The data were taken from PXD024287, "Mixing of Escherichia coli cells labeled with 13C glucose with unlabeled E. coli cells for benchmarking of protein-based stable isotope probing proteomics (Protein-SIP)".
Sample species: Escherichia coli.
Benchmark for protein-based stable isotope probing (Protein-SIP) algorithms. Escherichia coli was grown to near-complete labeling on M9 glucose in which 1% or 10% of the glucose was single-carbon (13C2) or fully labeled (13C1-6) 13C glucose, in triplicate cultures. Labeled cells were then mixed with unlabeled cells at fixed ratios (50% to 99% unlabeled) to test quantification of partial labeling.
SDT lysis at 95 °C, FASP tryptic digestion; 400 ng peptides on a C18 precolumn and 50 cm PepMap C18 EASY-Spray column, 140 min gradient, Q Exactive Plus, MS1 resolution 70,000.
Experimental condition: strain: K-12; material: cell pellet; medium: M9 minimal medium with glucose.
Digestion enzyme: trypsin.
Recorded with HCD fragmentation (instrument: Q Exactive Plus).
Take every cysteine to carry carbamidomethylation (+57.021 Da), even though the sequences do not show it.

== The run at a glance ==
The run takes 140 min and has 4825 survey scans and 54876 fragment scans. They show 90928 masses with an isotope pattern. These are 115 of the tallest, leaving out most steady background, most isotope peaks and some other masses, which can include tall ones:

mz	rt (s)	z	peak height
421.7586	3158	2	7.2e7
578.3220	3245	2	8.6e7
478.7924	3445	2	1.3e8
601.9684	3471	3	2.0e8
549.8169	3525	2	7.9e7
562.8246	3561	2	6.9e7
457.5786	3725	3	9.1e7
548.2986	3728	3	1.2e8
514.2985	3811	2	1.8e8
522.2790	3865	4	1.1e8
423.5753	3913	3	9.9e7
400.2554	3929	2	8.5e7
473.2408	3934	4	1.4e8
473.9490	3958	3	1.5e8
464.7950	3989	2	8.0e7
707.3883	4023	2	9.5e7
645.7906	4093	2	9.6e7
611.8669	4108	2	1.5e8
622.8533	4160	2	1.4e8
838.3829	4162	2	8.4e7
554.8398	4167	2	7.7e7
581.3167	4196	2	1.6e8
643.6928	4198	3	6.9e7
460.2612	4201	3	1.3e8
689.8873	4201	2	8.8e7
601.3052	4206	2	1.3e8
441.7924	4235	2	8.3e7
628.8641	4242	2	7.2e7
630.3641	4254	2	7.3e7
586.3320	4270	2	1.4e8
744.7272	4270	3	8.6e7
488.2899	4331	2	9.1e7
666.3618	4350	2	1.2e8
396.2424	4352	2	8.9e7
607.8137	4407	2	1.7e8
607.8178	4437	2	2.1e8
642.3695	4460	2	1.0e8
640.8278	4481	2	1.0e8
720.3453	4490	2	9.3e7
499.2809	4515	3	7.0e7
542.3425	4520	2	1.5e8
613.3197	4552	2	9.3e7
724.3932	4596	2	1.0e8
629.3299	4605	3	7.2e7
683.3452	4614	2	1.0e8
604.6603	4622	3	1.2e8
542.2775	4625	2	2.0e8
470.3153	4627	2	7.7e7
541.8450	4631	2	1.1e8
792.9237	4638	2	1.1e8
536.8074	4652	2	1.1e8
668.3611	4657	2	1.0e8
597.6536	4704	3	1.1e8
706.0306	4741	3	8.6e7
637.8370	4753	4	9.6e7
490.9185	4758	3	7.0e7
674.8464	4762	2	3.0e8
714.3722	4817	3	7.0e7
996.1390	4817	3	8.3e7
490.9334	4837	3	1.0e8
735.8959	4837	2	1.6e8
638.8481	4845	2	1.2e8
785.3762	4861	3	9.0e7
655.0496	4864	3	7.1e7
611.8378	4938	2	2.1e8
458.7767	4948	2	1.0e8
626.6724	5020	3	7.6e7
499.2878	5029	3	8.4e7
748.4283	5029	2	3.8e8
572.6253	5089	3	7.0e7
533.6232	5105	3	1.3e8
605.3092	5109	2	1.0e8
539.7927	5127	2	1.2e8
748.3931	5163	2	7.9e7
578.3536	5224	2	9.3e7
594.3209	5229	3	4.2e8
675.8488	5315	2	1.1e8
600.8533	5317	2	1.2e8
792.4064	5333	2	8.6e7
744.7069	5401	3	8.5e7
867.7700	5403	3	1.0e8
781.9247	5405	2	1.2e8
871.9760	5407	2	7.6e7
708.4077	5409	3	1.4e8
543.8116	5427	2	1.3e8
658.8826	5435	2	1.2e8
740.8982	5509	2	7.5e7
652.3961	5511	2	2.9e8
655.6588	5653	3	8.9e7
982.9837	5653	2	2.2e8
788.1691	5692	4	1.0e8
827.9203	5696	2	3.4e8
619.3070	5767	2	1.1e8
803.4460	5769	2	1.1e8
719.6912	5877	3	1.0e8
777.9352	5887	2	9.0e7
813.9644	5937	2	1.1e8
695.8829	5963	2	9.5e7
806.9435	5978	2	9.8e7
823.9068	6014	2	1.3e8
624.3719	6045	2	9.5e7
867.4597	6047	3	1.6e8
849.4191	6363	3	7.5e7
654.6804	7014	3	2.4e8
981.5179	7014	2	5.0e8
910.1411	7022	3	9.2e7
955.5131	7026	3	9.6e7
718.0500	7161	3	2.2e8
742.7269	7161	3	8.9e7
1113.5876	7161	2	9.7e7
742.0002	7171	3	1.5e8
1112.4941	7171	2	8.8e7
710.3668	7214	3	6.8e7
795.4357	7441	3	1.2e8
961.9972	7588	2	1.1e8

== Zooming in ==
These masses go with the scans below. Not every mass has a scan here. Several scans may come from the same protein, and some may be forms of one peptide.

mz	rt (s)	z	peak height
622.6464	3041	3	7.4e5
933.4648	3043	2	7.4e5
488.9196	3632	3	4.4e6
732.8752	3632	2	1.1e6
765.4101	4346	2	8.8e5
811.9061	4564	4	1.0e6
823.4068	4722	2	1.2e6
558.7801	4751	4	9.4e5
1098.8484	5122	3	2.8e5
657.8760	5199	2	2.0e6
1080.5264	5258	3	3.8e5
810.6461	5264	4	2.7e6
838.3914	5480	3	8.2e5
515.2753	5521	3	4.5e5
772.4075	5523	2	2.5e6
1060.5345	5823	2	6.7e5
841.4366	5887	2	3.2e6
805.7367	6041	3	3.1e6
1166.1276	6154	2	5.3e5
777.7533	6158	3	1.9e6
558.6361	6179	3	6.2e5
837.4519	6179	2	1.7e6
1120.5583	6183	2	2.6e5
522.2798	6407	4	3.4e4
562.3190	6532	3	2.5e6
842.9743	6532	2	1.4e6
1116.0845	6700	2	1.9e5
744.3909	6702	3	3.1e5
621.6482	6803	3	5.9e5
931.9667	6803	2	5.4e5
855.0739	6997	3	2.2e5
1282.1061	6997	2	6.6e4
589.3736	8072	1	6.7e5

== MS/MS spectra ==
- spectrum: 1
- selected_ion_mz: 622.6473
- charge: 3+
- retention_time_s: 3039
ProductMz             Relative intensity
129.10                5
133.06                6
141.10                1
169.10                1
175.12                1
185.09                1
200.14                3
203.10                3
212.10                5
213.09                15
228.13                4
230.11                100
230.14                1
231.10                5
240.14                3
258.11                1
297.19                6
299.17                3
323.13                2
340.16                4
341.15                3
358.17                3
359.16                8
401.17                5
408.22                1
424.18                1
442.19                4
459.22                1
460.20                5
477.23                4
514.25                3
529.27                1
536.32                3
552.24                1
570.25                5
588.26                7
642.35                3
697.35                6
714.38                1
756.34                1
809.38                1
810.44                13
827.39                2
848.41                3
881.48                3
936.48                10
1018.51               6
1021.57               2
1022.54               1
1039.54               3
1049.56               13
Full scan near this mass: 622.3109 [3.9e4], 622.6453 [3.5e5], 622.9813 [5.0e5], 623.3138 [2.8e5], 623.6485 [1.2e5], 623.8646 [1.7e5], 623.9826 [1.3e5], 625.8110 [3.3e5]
Candidate: TEQTQPAAPAKPTSDIPN
Estimated confidence: probable, 90%
Next best: none
Protein: Protein-export membrane protein SecG (secG, P0AGA1)
Peak identities: 133.06 y1, 230.11 y2, 1039.54 y10, 231.10 b2, 359.16 b3, 460.20 b4, 588.26 b5, 827.39 b8, 212.10 y2-H2O, 213.09 b2-H2O, 341.15 b3-H2O, 442.19 b4-H2O, 570.25 b5-H2O, 809.38 b8-H2O, 203.10 a2, 141.10 PA-CO internal, 169.10 PA internal, 200.14 AK internal, 240.14 PAA internal, 258.11 EQ internal, 297.19 PAK internal, 340.16 QTQ-H2O internal, 358.17 QTQ internal, 401.17 PTSD internal, 408.22 PAAPA internal, 514.25 PTSDI internal, 536.32 PAAPAK internal

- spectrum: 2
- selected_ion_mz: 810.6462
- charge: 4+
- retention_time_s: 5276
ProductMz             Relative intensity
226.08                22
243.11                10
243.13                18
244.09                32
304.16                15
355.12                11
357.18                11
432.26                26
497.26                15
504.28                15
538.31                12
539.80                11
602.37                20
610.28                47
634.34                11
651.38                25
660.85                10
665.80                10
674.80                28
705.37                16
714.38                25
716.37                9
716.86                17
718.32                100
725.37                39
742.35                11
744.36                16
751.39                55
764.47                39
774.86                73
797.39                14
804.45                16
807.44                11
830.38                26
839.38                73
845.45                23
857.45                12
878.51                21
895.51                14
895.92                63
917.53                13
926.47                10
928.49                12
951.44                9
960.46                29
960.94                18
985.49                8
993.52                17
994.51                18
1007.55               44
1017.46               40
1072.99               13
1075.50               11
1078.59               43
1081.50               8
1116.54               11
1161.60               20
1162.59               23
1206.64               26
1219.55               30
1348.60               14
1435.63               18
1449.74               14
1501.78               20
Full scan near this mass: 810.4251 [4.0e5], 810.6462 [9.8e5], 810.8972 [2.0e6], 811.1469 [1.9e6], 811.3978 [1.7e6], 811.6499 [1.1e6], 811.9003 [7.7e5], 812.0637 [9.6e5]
Candidate: SLSLHLLNEAQNELELSEGSDDNEGIKER
Estimated confidence: secure, 99%
Next best: none
Protein: Biopolymer transport protein ExbB (exbB, P0ABU8)
Peak identities: 304.16 y2, 432.26 y3, 602.37 y5, 845.45 y7, 960.46 y8, 1075.50 y9, 1219.55 y11, 610.28 y11²⁺, 1348.60 y12, 674.80 y12²⁺, 1435.63 y13, 718.32 y13²⁺, 774.86 y14²⁺, 839.38 y15²⁺, 895.92 y16²⁺, 1017.46 y18²⁺, 1081.50 y19²⁺, 651.38 b6, 764.47 b7, 878.51 b8, 1007.55 b9, 504.28 b9²⁺, 1078.59 b10, 539.80 b10²⁺, 1206.64 b11, 660.85 b12²⁺, 1449.74 b13, 725.37 b13²⁺, 714.38 y6-NH3, 665.80 y12-H2O²⁺, 830.38 y15-H2O²⁺, 951.44 y17-H2O²⁺, 1072.99 y19-NH3²⁺, 716.37 b13-H2O²⁺, 716.86 b13-NH3²⁺, 226.08 NE-H2O internal, 243.11 QN internal, 243.13 EL internal, 244.09 NE internal, 357.18 LNE internal

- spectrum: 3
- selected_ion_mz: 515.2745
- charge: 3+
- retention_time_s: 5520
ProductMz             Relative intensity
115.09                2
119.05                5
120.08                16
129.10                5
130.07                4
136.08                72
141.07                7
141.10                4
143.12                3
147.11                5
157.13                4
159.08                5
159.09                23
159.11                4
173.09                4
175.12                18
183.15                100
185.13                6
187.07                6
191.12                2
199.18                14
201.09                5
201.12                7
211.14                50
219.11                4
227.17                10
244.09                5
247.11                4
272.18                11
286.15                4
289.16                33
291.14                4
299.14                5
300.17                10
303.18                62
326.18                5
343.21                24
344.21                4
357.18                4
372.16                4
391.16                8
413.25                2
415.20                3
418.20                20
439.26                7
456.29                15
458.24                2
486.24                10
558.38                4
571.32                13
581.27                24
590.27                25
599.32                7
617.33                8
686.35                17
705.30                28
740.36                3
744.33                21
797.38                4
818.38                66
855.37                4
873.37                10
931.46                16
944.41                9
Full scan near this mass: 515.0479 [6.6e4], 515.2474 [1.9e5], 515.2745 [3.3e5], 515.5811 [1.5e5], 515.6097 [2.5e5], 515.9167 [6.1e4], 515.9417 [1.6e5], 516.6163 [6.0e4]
Candidate: ILFAGDLQDDLPAR
Estimated confidence: secure, 99%
Next best: none
Protein: Ribosomal RNA small subunit methyltransferase C (rsmC, P39406)
Peak identities: 175.12 y1, 343.21 y3, 456.29 y4, 571.32 y5, 686.35 y6, 227.17 b2, 617.33 b6, 326.18 y3-NH3, 797.38 y7-NH3, 599.32 b6-H2O, 199.18 a2, 120.08 imm. F
Another precursor seems to contribute: ADLWLAEYYDQR/3 at m/z 514.91, with 187.07 b2, 303.18 y2, 418.20 y3, 486.24 b4, 581.27 y4, 744.33 y5, 873.37 y6, 944.41 y7

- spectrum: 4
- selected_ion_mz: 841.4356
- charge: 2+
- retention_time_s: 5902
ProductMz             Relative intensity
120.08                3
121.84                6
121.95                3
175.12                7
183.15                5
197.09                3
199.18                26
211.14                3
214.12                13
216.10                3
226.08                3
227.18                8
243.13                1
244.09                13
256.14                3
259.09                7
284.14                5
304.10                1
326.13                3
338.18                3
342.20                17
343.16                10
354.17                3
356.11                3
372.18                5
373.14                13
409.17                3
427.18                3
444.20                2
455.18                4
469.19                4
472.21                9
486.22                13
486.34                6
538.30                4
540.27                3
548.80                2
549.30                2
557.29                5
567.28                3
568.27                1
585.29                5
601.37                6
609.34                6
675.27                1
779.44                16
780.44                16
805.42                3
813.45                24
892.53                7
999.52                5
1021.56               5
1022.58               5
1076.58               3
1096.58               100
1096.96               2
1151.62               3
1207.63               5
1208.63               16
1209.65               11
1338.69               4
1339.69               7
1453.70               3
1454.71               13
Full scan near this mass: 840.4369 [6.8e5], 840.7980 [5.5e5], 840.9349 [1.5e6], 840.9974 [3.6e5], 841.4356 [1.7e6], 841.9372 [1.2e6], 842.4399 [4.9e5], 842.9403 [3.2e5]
Candidate: VNEELPWPDDLVVR selected as M+1
Estimated confidence: probable, 90%
Next best: none
Peak identities: 175.12 y1, 486.34 y4, 601.37 y5, 813.45 y7, 999.52 y8, 1096.58 y9, 548.80 y9²⁺, 1209.65 y10, 1338.69 y11, 214.12 b2, 343.16 b3, 472.21 b4, 585.29 b5, 197.09 b2-NH3, 326.13 b3-NH3, 455.18 b4-NH3, 567.28 b5-H2O, 568.27 b5-NH3, 557.29 a5, 183.15 LP-CO internal, 211.14 LP internal, 216.10 NE-CO internal, 226.08 NE-H2O internal, 243.13 EL internal, 244.09 NE internal, 256.14 PW-CO internal, 259.09 EE internal, 284.14 PW internal, 354.17 EEL-H2O internal, 372.18 EEL internal, 373.14 NEE internal, 486.22 NEEL internal, 540.27 PDDLV internal, 549.30 y9²⁺ M+1, 1339.69 y11 M+1
Another precursor seems to contribute: LIDMGEEIGLATVYR/2 at m/z 840.43, with 227.18 b2, 338.18 y2, 342.20 b3, 538.30 y4, 609.34 y5, 779.44 y7, 892.53 y8, 1021.56 y9, 1207.63 y11, 1453.70 y13

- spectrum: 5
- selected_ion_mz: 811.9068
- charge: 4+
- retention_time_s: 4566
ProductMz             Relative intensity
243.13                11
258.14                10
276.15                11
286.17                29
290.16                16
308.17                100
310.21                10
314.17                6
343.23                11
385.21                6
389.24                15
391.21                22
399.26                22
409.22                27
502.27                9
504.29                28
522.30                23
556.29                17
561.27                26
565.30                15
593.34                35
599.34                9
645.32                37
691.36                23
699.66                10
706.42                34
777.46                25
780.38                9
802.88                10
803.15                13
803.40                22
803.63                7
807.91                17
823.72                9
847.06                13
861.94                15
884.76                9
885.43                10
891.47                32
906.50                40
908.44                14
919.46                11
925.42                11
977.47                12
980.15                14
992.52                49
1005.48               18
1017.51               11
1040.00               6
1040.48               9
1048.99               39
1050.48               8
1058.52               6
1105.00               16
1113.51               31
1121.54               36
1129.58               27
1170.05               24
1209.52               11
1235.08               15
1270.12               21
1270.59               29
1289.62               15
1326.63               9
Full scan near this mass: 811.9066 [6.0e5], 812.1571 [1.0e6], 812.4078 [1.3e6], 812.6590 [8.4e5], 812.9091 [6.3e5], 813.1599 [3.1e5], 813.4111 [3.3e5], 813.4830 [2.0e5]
Candidate: GHLTLAIAELESGDDHSAQAVHTTVSQSLEK
Estimated confidence: secure, 99%
Next best: none
Protein: Uncharacterized protein YfcL (yfcL, P64541)
Peak identities: 276.15 y2, 389.24 y3, 691.36 y6, 891.47 y8, 992.52 y9, 1129.58 y10, 565.30 y10²⁺, 861.94 y16²⁺, 919.46 y17²⁺, 1005.48 y19²⁺, 1048.99 y20²⁺, 699.66 y20³⁺, 1113.51 y21²⁺, 1170.05 y22²⁺, 780.38 y22³⁺, 847.06 y24³⁺, 1326.63 y25²⁺, 884.76 y25³⁺, 908.44 y26³⁺, 1017.51 y29³⁺, 308.17 b3, 409.22 b4, 522.30 b5, 593.34 b6, 706.42 b7, 777.46 b8, 906.50 b9, 1058.52 b21²⁺, 258.14 y2-H2O, 556.29 y10-H2O²⁺, 1040.00 y20-H2O²⁺, 1040.48 y20-NH3²⁺, 1105.00 y21-NH3²⁺, 290.16 b3-H2O, 391.21 b4-H2O, 504.29 b5-H2O, 243.13 EL internal, 286.17 TLA internal, 314.17 IAE internal, 385.21 AIAE internal, 399.26 LTLA internal

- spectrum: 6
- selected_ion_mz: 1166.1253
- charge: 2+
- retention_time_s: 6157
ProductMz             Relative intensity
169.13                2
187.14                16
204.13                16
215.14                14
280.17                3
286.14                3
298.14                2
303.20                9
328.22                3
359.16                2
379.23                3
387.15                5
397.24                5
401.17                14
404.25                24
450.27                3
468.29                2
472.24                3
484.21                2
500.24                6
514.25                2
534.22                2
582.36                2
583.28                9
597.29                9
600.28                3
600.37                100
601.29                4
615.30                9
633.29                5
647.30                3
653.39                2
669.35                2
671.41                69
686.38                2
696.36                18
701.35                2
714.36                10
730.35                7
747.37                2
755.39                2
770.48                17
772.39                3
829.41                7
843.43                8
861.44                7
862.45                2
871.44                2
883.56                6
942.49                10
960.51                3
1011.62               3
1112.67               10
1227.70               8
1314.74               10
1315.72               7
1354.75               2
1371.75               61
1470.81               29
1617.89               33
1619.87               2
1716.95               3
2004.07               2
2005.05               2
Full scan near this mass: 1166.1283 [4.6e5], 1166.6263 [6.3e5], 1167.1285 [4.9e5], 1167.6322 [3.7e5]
Candidate: TIIGDDVFVGSDTQLVAPVTVGK
Estimated confidence: secure, 99%
Next best: none
Protein: Bifunctional protein GlmU (glmU, P0ACC8)
Peak identities: 204.13 y2, 303.20 y3, 404.25 y4, 600.37 y6, 671.41 y7, 770.48 y8, 883.56 y9, 1011.62 y10, 1112.67 y11, 1227.70 y12, 1371.75 y14, 686.38 y14²⁺, 1470.81 y15, 1617.89 y16, 1716.95 y17, 215.14 b2, 328.22 b3, 615.30 b6, 714.36 b7, 861.44 b8, 960.51 b9, 582.36 y6-H2O, 653.39 y7-H2O, 597.29 b6-H2O, 696.36 b7-H2O, 843.43 b8-H2O, 942.49 b9-H2O, 187.14 a2, 286.14 IGD internal, 359.16 VGSD internal, 387.15 GDDV internal, 397.24 PVTV internal, 401.17 IGDD internal

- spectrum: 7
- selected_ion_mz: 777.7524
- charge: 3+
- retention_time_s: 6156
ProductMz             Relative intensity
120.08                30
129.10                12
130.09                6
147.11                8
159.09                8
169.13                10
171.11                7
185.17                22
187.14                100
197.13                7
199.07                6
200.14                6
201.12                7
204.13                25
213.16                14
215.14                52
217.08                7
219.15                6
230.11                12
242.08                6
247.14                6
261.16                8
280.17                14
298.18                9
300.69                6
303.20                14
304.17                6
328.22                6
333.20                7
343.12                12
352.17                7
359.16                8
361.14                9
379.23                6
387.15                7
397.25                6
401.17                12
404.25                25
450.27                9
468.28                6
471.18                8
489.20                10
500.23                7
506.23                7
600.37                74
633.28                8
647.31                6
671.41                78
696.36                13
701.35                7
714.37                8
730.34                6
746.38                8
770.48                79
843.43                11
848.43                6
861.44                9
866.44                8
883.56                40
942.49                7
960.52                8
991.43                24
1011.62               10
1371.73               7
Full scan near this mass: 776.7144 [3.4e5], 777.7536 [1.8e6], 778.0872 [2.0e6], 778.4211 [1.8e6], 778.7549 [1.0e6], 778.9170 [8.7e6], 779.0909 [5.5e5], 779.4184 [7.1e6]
Same neutral mass as scan 6, in a different charge state and at about the same time. Shared peaks include that scan's y2, y3, y4, y6, y7, y8, y9 and y10.
Candidate: TIIGDDVFVGSDTQLVAPVTVGK
Estimated confidence: secure, 99%
Next best: none
Protein: Bifunctional protein GlmU (glmU, P0ACC8)
Peak identities: 147.11 y1, 204.13 y2, 303.20 y3, 404.25 y4, 600.37 y6, 300.69 y6²⁺, 671.41 y7, 770.48 y8, 883.56 y9, 1011.62 y10, 215.14 b2, 328.22 b3, 714.37 b7, 861.44 b8, 129.10 y1-H2O, 130.09 y1-NH3, 197.13 b2-H2O, 696.36 b7-H2O, 843.43 b8-H2O, 942.49 b9-H2O, 187.14 a2, 171.11 IG internal, 185.17 LV-CO internal, 199.07 DT-H2O internal, 201.12 VT internal, 213.16 LV internal, 217.08 DT internal, 219.15 VF-CO internal, 230.11 TQ internal, 247.14 VF internal, 280.17 PVT-H2O internal, 298.18 PVT internal, 304.17 FVG internal, 359.16 VGSD internal, 361.14 GSDT internal, 387.15 GDDV internal, 397.25 PVTV internal, 401.17 IGDD internal, 120.08 imm. F

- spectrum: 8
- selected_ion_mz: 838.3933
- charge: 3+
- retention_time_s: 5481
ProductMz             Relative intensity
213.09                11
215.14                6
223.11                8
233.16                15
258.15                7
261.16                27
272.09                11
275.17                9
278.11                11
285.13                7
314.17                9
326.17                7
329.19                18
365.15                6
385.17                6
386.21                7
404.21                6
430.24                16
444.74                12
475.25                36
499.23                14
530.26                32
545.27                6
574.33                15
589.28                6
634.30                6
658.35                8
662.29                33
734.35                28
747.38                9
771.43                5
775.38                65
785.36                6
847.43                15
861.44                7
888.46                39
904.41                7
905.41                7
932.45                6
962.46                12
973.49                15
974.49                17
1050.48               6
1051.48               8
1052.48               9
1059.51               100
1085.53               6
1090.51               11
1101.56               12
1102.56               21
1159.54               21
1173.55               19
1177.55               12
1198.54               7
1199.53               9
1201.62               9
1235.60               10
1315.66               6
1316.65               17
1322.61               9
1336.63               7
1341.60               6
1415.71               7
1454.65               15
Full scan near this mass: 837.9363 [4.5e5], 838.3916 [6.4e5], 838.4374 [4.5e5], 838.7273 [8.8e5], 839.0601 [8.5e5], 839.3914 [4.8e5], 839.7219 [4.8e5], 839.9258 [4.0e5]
Candidate: HFDVYILSDSYNPDICVAEQK
Estimated confidence: secure, 99%
Next best: none
Protein: Glucans biosynthesis glucosyltransferase H (mdoH, P62518)
Peak identities: 275.17 y2, 404.21 y3, 475.25 y4, 574.33 y5, 734.35 y6, 847.43 y7, 962.46 y8, 1059.51 y9, 530.26 y9²⁺, 1173.55 y10, 1336.63 y11, 285.13 b2, 499.23 b4, 662.29 b5, 775.38 b6, 888.46 b7, 444.74 b7²⁺, 1090.51 b9, 1177.55 b10, 589.28 b10²⁺, 1454.65 b12, 258.15 y2-NH3, 386.21 y3-H2O, 1159.54 b10-H2O, 1322.61 b11-H2O, 634.30 a5, 747.38 a6, 213.09 PD internal, 278.11 YN internal, 326.17 PDI internal, 365.15 SYN internal

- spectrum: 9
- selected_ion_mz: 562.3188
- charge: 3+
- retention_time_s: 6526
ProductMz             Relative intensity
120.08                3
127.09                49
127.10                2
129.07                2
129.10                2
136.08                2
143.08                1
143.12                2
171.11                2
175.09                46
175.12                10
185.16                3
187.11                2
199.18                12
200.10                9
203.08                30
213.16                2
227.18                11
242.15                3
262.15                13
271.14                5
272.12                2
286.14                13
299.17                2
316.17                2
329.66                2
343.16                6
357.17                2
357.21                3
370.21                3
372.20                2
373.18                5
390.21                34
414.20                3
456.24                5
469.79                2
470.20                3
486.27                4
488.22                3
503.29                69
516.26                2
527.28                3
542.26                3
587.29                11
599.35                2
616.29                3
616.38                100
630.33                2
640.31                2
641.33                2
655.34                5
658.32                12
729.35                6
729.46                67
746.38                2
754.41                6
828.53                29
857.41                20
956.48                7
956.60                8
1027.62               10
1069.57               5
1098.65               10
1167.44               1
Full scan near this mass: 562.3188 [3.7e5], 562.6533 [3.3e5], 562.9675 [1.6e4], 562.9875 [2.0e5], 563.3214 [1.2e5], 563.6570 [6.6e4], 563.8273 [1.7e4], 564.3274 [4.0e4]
Candidate: AMLGDVAAQVLLLQSR
Estimated confidence: secure, 99%
Next best: none
Protein: Biopolymer transport protein ExbB (exbB, P0ABU8)
Peak identities: 175.12 y1, 262.15 y2, 390.21 y3, 503.29 y4, 616.38 y5, 729.46 y6, 828.53 y7, 956.60 y8, 1027.62 y9, 1098.65 y10, 203.08 b2, 316.17 b3, 488.22 b5, 587.29 b6, 658.32 b7, 729.35 b8, 857.41 b9, 956.48 b10, 1069.57 b11, 372.20 y3-H2O, 373.18 y3-NH3, 486.27 y4-NH3, 599.35 y5-NH3, 469.79 y8-H2O²⁺, 470.20 b5-H2O, 640.31 b7-H2O, 175.09 a2, 143.08 AA internal, 143.12 LG-CO internal, 171.11 LG internal, 185.16 VL-CO internal, 199.18 LL-CO internal, 200.10 AQ internal, 213.16 VL internal, 227.18 LL internal, 242.15 LQ internal, 271.14 AAQ internal, 272.12 GDV internal, 286.14 LGD internal, 299.17 AQV internal, 343.16 GDVA internal, 370.21 VAAQ internal

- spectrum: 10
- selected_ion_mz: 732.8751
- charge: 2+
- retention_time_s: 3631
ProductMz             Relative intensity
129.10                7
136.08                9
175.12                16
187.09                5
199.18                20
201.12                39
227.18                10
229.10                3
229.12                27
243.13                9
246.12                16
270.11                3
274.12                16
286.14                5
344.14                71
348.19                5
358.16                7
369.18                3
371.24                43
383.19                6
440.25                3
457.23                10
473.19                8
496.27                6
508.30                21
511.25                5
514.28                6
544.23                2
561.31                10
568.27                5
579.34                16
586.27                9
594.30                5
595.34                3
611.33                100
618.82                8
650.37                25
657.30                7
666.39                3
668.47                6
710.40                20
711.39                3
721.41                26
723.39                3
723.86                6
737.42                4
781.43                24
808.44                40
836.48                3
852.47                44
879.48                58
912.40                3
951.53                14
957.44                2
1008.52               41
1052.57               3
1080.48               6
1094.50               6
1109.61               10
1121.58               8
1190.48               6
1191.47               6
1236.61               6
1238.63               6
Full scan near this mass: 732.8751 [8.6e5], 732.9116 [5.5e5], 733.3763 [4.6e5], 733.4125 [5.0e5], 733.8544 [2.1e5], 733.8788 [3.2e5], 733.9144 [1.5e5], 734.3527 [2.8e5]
Candidate: DLDLEASAAAHPVR
Estimated confidence: secure, 99%
Next best: none
Protein: Biopolymer transport protein ExbB (exbB, P0ABU8)
Peak identities: 175.12 y1, 371.24 y3, 508.30 y4, 579.34 y5, 650.37 y6, 721.41 y7, 808.44 y8, 879.48 y9, 440.25 y9²⁺, 1008.52 y10, 561.31 y11²⁺, 618.82 y12²⁺, 229.12 b2, 344.14 b3, 457.23 b4, 586.27 b5, 657.30 b6, 1094.50 b11, 568.27 b5-H2O, 201.12 a2, 723.86 parent-H2O²⁺, 243.13 LE internal, 358.16 DLE internal
Another precursor seems to contribute: LIEGTVAAVPPQGGR/2 at m/z 732.91, with 227.18 b2, 611.33 y6, 781.43 y8, 852.47 y9, 951.53 y10, 1109.61 y12

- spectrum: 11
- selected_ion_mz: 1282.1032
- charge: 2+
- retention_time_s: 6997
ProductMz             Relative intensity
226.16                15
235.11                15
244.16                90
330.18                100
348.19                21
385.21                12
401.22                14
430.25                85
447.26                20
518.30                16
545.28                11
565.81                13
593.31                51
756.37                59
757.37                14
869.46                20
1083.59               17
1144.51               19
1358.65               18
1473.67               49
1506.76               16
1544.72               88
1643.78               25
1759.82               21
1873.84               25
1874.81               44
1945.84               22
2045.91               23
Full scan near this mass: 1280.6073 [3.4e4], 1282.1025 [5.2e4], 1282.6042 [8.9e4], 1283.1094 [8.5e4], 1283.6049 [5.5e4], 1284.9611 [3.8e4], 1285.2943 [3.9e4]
Candidate: FSLVATADDVADCDTLIYYWPK
Estimated confidence: secure, 99%
Next best: none
Protein: Ribosomal RNA small subunit methyltransferase C (rsmC, P39406)
Peak identities: 244.16 y2, 430.25 y3, 593.31 y4, 756.37 y5, 869.46 y6, 1083.59 y8, 1358.65 y10, 1473.67 y11, 1544.72 y12, 1643.78 y13, 1873.84 y15, 2045.91 y17, 235.11 b2, 348.19 b3, 447.26 b4, 518.30 b5, 226.16 y2-H2O, 330.18 b3-H2O

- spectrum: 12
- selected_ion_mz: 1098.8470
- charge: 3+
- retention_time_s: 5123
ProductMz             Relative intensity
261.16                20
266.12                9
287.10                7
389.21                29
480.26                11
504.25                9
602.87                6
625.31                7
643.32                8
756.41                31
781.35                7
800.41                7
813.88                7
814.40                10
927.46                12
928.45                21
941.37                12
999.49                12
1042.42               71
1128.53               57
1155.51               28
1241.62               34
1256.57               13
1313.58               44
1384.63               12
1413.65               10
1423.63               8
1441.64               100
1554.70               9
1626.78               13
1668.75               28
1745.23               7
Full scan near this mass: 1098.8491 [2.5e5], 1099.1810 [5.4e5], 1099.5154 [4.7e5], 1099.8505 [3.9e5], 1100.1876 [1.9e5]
Candidate: AGHLTYLGDAEIGDNVNIGAGTITCNYDGANK
Estimated confidence: secure, 99%
Next best: none
Protein: Bifunctional protein GlmU (glmU, P0ACC8)
Peak identities: 261.16 y2, 389.21 y4, 504.25 y5, 781.35 y7, 941.37 y8, 1042.42 y9, 1155.51 y10, 1256.57 y11, 1313.58 y12, 1384.63 y13, 1441.64 y14, 1554.70 y15, 1668.75 y16, 266.12 b3, 480.26 b5, 643.32 b6, 756.41 b7, 928.45 b9, 999.49 b10, 1128.53 b11, 1241.62 b12, 1413.65 b14, 1626.78 b16, 813.88 b16²⁺, 927.46 b18²⁺, 1423.63 y14-H2O, 625.31 b6-H2O, 287.10 GDN internal

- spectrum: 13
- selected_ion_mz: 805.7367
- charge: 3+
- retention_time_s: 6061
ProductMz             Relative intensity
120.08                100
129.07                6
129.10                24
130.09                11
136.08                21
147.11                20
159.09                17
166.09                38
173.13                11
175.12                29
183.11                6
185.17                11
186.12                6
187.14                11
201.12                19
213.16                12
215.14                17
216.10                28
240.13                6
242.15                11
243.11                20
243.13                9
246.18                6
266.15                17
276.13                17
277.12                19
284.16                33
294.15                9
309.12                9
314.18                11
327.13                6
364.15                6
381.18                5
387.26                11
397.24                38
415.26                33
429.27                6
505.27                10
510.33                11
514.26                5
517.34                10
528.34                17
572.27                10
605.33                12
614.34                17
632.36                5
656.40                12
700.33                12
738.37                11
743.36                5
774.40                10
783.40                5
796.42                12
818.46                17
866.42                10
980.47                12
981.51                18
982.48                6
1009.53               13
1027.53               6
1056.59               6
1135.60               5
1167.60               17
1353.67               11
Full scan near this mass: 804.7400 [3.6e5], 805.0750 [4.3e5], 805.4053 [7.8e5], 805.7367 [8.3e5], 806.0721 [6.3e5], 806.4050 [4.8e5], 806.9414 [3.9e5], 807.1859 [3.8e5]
Candidate: QPVFDAEKFWGEYSVDGLTVK
Estimated confidence: probable, 90%
Next best: none
Protein: Ribosomal RNA small subunit methyltransferase C (rsmC, P39406)
Peak identities: 147.11 y1, 246.18 y2, 517.34 y5, 632.36 y6, 818.46 y8, 1167.60 y11, 1353.67 y12, 129.10 y1-H2O, 130.09 y1-NH3, 120.08 imm. F, 136.08 imm. Y, 159.09 imm. W
Another precursor seems to contribute: VTTIIQGGTSSVTALTGSTEESQF/3 at m/z 805.40, with 166.09 y1, 201.12 b2, 294.15 y2, 381.18 y3, 415.26 b4, 528.34 b5, 656.40 b6

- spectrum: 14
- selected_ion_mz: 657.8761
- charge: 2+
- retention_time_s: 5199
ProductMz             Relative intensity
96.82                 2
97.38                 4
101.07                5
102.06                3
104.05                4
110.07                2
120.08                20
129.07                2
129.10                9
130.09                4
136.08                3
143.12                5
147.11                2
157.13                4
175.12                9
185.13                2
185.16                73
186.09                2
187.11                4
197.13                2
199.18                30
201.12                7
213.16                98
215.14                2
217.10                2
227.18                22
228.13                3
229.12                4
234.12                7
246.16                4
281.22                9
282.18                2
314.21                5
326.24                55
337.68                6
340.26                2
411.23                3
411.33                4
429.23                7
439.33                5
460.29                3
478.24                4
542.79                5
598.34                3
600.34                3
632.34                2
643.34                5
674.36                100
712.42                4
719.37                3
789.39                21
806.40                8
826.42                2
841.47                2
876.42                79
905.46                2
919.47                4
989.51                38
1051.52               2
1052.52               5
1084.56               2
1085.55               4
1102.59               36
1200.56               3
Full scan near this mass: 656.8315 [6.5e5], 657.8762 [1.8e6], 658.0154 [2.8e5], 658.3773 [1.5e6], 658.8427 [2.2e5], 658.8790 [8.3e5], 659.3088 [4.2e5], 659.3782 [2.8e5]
Candidate: LVLLSDPVTMAR
Estimated confidence: secure, 99%
Next best: none
Protein: Glucans biosynthesis glucosyltransferase H (mdoH, P62518)
Peak identities: 175.12 y1, 246.16 y2, 478.24 y4, 674.36 y6, 337.68 y6²⁺, 789.39 y7, 876.42 y8, 989.51 y9, 1102.59 y10, 213.16 b2, 326.24 b3, 439.33 b4, 542.79 y10-H2O²⁺, 185.16 a2, 411.33 a4, 197.13 PV internal, 199.18 LL-CO internal, 201.12 LS internal, 227.18 LL internal, 314.21 LLS internal, 429.23 LLSD internal, 104.05 imm. M
Another precursor seems to contribute: AIVQLEDGVQISSGDTLAR/3 at m/z 658.02, with 460.29 y4, 632.34 y6, 719.37 y7, 806.40 y8

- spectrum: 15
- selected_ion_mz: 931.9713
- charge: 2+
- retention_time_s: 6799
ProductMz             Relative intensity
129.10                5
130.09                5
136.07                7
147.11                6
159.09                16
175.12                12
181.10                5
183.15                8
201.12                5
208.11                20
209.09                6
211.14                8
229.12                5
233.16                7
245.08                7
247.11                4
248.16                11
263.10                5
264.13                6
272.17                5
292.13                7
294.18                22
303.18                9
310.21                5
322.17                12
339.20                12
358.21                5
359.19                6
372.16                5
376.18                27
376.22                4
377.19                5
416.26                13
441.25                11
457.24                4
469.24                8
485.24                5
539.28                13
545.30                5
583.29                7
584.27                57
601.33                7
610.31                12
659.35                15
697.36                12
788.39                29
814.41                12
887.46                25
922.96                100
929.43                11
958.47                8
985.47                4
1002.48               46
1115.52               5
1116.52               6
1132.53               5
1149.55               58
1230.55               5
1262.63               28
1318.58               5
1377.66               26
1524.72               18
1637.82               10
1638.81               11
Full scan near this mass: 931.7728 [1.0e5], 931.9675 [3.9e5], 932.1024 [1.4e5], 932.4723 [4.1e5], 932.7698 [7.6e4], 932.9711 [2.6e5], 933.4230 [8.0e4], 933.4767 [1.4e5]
Candidate: QPIFDLFDVENEIQR
Estimated confidence: secure, 99%
Next best: none
Protein: Ribonuclease G (rng, P0A9J2)
Peak identities: 175.12 y1, 303.18 y2, 416.26 y3, 545.30 y4, 659.35 y5, 788.39 y6, 887.46 y7, 1002.48 y8, 1149.55 y9, 1262.63 y10, 1377.66 y11, 1524.72 y12, 1637.82 y13, 339.20 b3, 1132.53 y9-NH3, 208.11 b2-H2O, 209.09 b2-NH3, 322.17 b3-NH3, 469.24 b4-NH3, 583.29 b5-H2O, 584.27 b5-NH3, 697.36 b6-NH3, 958.47 b8-H2O, 922.96 parent-H2O²⁺, 183.15 PI-CO internal, 201.12 DL-CO internal, 211.14 PI internal, 229.12 DL internal, 263.10 FD internal, 358.21 PIF internal, 376.18 IFD internal

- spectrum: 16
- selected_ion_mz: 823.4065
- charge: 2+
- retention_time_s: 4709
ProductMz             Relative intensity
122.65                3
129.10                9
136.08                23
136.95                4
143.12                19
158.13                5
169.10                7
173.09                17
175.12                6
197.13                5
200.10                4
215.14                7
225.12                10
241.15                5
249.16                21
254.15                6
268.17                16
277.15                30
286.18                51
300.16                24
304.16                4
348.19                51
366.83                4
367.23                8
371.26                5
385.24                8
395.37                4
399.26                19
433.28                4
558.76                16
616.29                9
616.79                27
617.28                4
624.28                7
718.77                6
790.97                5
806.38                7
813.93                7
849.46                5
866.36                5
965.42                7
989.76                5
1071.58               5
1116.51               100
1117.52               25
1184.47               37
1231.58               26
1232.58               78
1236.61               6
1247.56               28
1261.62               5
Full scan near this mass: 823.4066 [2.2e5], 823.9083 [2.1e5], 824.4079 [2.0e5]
Candidate: TALIMPICNEDVNR
Estimated confidence: probable, 90%
Next best: none
Protein: Glucans biosynthesis glucosyltransferase H (mdoH, P62518)
Peak identities: 175.12 y1, 1116.51 y9, 558.76 y9²⁺, 1247.56 y10, 624.28 y10²⁺, 173.09 b2, 286.18 b3, 399.26 b4, 268.17 b3-H2O

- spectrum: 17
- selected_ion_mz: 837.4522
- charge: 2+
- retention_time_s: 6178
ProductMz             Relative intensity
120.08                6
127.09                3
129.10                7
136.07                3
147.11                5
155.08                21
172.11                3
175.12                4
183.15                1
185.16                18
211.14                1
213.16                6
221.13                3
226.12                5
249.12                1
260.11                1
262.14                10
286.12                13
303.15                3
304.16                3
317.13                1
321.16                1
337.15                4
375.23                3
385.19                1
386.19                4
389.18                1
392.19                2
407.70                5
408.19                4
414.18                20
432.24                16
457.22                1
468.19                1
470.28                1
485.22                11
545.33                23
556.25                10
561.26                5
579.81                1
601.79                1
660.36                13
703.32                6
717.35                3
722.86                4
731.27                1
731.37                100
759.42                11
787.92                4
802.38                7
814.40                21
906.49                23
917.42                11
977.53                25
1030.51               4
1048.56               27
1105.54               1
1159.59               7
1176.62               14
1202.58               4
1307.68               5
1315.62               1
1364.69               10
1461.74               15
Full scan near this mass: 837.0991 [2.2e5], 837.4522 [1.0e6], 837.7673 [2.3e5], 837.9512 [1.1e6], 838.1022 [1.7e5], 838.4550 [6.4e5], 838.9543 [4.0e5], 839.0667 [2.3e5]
Candidate: VLPGMQAAFVDIGLDK
Estimated confidence: secure, 99%
Next best: none
Protein: Ribonuclease G (rng, P0A9J2)
Peak identities: 147.11 y1, 262.14 y2, 375.23 y3, 432.24 y4, 545.33 y5, 660.36 y6, 759.42 y7, 906.49 y8, 977.53 y9, 1048.56 y10, 1176.62 y11, 1364.69 y13, 1461.74 y14, 731.37 y14²⁺, 787.92 y15²⁺, 213.16 b2, 129.10 y1-H2O, 1159.59 y11-NH3, 579.81 y11-H2O²⁺, 722.86 y14-NH3²⁺, 185.16 a2, 127.09 PG-CO internal, 155.08 PG internal, 183.15 LP-CO internal, 211.14 LP internal, 260.11 MQ internal, 286.12 PGM internal, 317.13 GMQ internal, 414.18 PGMQ internal, 485.22 PGMQA internal, 556.25 PGMQAA internal, 120.08 imm. F
Another precursor seems to contribute: FKMPIITFIDTPGAYPGVGAEER/3 at m/z 837.10, with 175.12 y1, 304.16 y2, 561.26 y5, 717.35 y7, 814.40 y8, 1202.58 y12

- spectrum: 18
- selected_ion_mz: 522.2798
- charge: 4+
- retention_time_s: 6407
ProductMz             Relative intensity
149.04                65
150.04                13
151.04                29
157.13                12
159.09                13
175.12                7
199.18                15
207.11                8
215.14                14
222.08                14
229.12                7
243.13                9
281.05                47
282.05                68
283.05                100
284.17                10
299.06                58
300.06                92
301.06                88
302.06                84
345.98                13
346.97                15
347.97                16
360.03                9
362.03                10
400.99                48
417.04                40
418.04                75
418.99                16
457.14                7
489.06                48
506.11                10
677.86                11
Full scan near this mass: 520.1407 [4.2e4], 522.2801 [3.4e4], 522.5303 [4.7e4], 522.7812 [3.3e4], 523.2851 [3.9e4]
Candidate: no peptide assigned

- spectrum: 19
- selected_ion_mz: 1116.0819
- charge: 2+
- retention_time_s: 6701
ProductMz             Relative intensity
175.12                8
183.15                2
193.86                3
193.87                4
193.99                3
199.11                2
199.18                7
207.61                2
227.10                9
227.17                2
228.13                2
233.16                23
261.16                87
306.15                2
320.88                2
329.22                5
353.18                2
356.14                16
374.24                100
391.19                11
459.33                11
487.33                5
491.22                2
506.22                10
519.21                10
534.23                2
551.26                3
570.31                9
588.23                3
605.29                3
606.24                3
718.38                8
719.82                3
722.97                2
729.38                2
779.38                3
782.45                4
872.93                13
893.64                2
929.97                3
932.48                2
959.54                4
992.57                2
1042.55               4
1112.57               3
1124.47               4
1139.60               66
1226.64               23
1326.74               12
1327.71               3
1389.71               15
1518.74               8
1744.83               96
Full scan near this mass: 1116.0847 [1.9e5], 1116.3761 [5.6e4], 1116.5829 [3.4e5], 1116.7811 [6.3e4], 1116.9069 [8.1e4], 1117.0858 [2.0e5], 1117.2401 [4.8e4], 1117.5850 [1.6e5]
Candidate: LFLIPEEYSPPQVLVDTDR
Estimated confidence: secure, 99%
Next best: none
Protein: Glucans biosynthesis glucosyltransferase H (mdoH, P62518)
Peak identities: 175.12 y1, 391.19 y3, 506.22 y4, 605.29 y5, 718.38 y6, 1042.55 y9, 1139.60 y10, 570.31 y10²⁺, 1226.64 y11, 1389.71 y12, 1518.74 y13, 1744.83 y15, 872.93 y15²⁺, 261.16 b2, 374.24 b3, 487.33 b4, 233.16 a2, 459.33 a4, 199.11 PE-CO internal, 199.18 LI-CO internal, 227.10 PE internal, 227.17 LI internal, 228.13 QV internal, 356.14 PEE internal, 519.21 PEEY internal, 606.24 PEEYS internal

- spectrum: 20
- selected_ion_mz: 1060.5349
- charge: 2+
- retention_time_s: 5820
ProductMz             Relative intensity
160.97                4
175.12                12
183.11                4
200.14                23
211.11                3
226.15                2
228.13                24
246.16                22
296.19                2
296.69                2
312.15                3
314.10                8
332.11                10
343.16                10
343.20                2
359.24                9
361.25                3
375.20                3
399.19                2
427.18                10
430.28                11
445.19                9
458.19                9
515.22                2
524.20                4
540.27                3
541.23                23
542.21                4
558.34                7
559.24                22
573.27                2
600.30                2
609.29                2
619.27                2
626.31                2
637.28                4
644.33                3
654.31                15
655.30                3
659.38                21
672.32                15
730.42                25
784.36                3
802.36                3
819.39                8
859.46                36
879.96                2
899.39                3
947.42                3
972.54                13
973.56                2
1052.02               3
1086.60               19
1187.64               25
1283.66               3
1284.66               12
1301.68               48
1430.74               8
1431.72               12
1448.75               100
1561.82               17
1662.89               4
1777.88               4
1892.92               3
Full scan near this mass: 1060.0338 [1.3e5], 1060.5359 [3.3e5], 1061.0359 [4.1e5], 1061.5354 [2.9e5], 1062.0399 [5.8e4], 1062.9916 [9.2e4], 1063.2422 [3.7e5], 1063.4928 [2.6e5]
Candidate: NLDDTIFNTNIEATQAIAR
Estimated confidence: secure, 99%
Next best: none
Protein: Ribonuclease G (rng, P0A9J2)
Peak identities: 175.12 y1, 246.16 y2, 359.24 y3, 430.28 y4, 558.34 y5, 659.38 y6, 730.42 y7, 859.46 y8, 972.54 y9, 1086.60 y10, 1187.64 y11, 1301.68 y12, 1448.75 y13, 1561.82 y14, 1662.89 y15, 1892.92 y17, 228.13 b2, 343.16 b3, 458.19 b4, 559.24 b5, 672.32 b6, 819.39 b7, 1283.66 y12-H2O, 1284.66 y12-NH3, 1430.74 y13-H2O, 1431.72 y13-NH3, 211.11 b2-NH3, 541.23 b5-H2O, 542.21 b5-NH3, 654.31 b6-H2O, 655.30 b6-NH3, 802.36 b7-NH3, 200.14 a2, 644.33 a6, 1052.02 parent-NH3²⁺, 314.10 DDT-H2O internal, 332.11 DDT internal, 375.20 IFN internal, 445.19 LDDT internal

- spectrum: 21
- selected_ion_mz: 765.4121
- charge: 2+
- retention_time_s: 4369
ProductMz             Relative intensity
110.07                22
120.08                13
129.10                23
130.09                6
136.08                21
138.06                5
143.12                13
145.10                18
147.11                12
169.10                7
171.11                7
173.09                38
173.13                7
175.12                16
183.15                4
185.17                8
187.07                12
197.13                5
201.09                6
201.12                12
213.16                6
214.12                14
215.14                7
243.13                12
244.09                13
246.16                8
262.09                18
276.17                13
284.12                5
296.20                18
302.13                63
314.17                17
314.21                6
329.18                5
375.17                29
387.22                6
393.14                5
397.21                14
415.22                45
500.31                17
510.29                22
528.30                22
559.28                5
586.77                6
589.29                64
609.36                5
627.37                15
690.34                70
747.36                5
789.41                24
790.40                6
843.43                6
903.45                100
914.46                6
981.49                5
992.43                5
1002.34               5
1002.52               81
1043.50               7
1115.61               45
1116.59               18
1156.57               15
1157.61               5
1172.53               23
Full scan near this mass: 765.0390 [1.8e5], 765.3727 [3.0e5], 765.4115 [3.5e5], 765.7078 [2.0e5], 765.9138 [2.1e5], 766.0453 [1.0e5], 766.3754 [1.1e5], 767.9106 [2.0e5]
Candidate: TAELLVNVTPSETR
Estimated confidence: secure, 99%
Next best: none
Protein: Ribonuclease G (rng, P0A9J2)
Peak identities: 175.12 y1, 276.17 y2, 589.29 y5, 690.34 y6, 789.41 y7, 903.45 y8, 1002.52 y9, 1115.61 y10, 173.09 b2, 302.13 b3, 415.22 b4, 528.30 b5, 627.37 b6, 284.12 b3-H2O, 397.21 b4-H2O, 510.29 b5-H2O, 609.36 b6-H2O, 145.10 a2, 387.22 a4, 500.31 a5, 173.13 VT-CO internal, 185.17 LV-CO internal, 201.09 AE internal, 201.12 VT internal, 213.16 LV internal, 214.12 VN internal, 215.14 EL-CO internal, 243.13 EL internal, 314.17 AEL internal

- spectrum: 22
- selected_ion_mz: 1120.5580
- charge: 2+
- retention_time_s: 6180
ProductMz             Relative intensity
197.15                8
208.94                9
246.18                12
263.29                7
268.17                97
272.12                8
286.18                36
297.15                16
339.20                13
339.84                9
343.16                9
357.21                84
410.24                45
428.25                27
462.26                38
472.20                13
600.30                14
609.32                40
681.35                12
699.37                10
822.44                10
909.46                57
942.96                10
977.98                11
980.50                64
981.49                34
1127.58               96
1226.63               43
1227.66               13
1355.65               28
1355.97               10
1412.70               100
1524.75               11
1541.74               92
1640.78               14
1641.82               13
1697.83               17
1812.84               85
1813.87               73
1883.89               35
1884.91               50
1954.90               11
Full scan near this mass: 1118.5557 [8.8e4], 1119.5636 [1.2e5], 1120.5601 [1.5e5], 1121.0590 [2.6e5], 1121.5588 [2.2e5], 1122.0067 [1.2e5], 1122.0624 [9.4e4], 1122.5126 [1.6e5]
Candidate: ATLAAN[+0.9840]GVEGEVFASNVFSEVK
Estimated confidence: secure, 99%
Next best: none
Protein: Ribosomal RNA small subunit methyltransferase C (rsmC, P39406)
Peak identities: 246.18 y2, 462.26 y4, 609.32 y5, 822.44 y7, 909.46 y8, 980.50 y9, 1127.58 y10, 1226.63 y11, 1412.70 y13, 1541.74 y14, 1697.83 y16, 1812.84 y17, 1883.89 y18, 1954.90 y19, 977.98 y19²⁺, 286.18 b3, 357.21 b4, 428.25 b5, 600.30 b7, 699.37 b8, 1524.75 y14-NH3, 268.17 b3-H2O, 339.20 b4-H2O, 410.24 b5-H2O, 681.35 b8-H2O, 272.12 N[+0.9840]GV internal, 343.16 AN[+0.9840]GV internal

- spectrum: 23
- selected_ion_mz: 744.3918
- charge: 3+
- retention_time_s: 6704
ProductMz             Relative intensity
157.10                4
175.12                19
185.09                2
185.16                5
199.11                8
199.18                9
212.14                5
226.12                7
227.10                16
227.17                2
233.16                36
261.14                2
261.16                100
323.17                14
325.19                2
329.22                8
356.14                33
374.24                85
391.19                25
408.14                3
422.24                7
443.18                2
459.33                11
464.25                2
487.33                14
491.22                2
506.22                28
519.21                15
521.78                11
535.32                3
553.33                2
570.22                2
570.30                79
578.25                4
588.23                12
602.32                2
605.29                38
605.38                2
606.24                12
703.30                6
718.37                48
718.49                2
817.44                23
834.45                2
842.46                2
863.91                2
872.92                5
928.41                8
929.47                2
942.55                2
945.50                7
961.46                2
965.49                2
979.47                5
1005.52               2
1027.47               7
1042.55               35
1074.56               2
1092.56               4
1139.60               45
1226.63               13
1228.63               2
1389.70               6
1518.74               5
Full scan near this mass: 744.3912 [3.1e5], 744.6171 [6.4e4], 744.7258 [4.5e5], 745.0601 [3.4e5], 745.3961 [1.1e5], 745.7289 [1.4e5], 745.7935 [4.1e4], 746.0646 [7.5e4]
The same neutral mass as scan 19, in a different charge state and at about the same time. Recurring here: scan 19's y6, y9, y10, y10²⁺, y11, y12, y13 and y15²⁺.
Candidate: LFLIPEEYSPPQVLVDTDR
Estimated confidence: secure, 99%
Next best: none
Protein: Glucans biosynthesis glucosyltransferase H (mdoH, P62518)
Peak identities: 175.12 y1, 391.19 y3, 506.22 y4, 605.29 y5, 718.37 y6, 817.44 y7, 945.50 y8, 1042.55 y9, 521.78 y9²⁺, 1139.60 y10, 570.30 y10²⁺, 1226.63 y11, 1389.70 y12, 1518.74 y13, 872.92 y15²⁺, 929.47 y16²⁺, 261.16 b2, 374.24 b3, 487.33 b4, 842.46 b7, 1005.52 b8, 1092.56 b9, 464.25 y8-H2O²⁺, 863.91 y15-H2O²⁺, 1074.56 b9-H2O, 233.16 a2, 459.33 a4, 157.10 SP-CO internal, 185.09 SP internal, 199.11 PE-CO internal, 199.18 LI-CO internal, 226.12 PQ internal, 227.10 PE internal, 227.17 LI internal, 323.17 PPQ internal, 325.19 PQV internal, 356.14 PEE internal, 422.24 PPQV internal, 519.21 PEEY internal, 535.32 PPQVL internal, 606.24 PEEYS internal

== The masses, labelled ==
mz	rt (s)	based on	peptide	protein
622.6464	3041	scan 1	TEQTQPAAPAKPTSDIPN	secG
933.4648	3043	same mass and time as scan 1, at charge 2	TEQTQPAAPAKPTSDIPN	secG
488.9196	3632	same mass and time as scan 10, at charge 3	DLDLEASAAAHPVR	exbB
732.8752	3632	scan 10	DLDLEASAAAHPVR	exbB
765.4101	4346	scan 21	TAELLVNVTPSETR	rng
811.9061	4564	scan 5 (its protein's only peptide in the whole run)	GHLTLAIAELESGDDHSAQAVHTTVSQSLEK	yfcL (rests on one peptide)
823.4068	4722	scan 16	TALIMPICNEDVNR	mdoH
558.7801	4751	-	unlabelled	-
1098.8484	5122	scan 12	AGHLTYLGDAEIGDNVNIGAGTITCNYDGANK	glmU
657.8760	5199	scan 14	LVLLSDPVTMAR	mdoH
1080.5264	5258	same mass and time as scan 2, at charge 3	SLSLHLLNEAQNELELSEGSDDNEGIKER	exbB
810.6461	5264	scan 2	SLSLHLLNEAQNELELSEGSDDNEGIKER	exbB
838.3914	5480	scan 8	HFDVYILSDSYNPDICVAEQK	mdoH
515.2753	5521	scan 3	ILFAGDLQDDLPAR	rsmC
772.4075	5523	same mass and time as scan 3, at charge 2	ILFAGDLQDDLPAR	rsmC
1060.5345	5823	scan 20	NLDDTIFNTNIEATQAIAR	rng
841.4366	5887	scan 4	VNEELPWPDDLVVR selected as M+1	-
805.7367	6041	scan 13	QPVFDAEKFWGEYSVDGLTVK	rsmC
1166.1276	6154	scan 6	TIIGDDVFVGSDTQLVAPVTVGK	glmU
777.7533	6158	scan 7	TIIGDDVFVGSDTQLVAPVTVGK	glmU
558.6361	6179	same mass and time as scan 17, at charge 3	VLPGMQAAFVDIGLDK	rng
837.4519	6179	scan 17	VLPGMQAAFVDIGLDK	rng
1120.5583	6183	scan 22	ATLAAN[+0.9840]GVEGEVFASNVFSEVK	rsmC
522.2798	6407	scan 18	unlabelled	-
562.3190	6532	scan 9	AMLGDVAAQVLLLQSR	exbB
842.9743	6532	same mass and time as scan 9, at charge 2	AMLGDVAAQVLLLQSR	exbB
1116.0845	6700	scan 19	LFLIPEEYSPPQVLVDTDR	mdoH
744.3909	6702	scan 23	LFLIPEEYSPPQVLVDTDR	mdoH
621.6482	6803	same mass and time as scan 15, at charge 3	QPIFDLFDVENEIQR	rng
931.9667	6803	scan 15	QPIFDLFDVENEIQR	rng
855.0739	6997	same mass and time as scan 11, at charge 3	FSLVATADDVADCDTLIYYWPK	rsmC
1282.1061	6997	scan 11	FSLVATADDVADCDTLIYYWPK	rsmC
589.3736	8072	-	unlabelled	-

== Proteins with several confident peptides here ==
- Scans 2, 9 and 10: 3 peptides of Biopolymer transport protein ExbB (exbB, P0ABU8). These scans cover residues 82-110 and 207-236 of its 244 residues.
- Scans 3, 11, 13 and 22: 4 peptides of Ribosomal RNA small subunit methyltransferase C (rsmC, P39406). These scans cover residues 23-36, 65-86, 150-170 and 238-259 of its 343 residues.
- Scans 6, 7 and 12: 2 peptides of Bifunctional protein GlmU (glmU, P0ACC8). These scans cover residues 361-392 and 395-417 of its 456 residues.
- Scans 8, 14, 16, 19 and 23: 4 peptides of Glucans biosynthesis glucosyltransferase H (mdoH, P62518). These scans cover residues 244-257, 277-297, 715-733 and 799-810 of its 847 residues.
- Scans 15, 17, 20 and 21: 4 peptides of Ribonuclease G (rng, P0A9J2). These scans cover residues 2-15, 49-64, 264-278 and 315-333 of its 489 residues.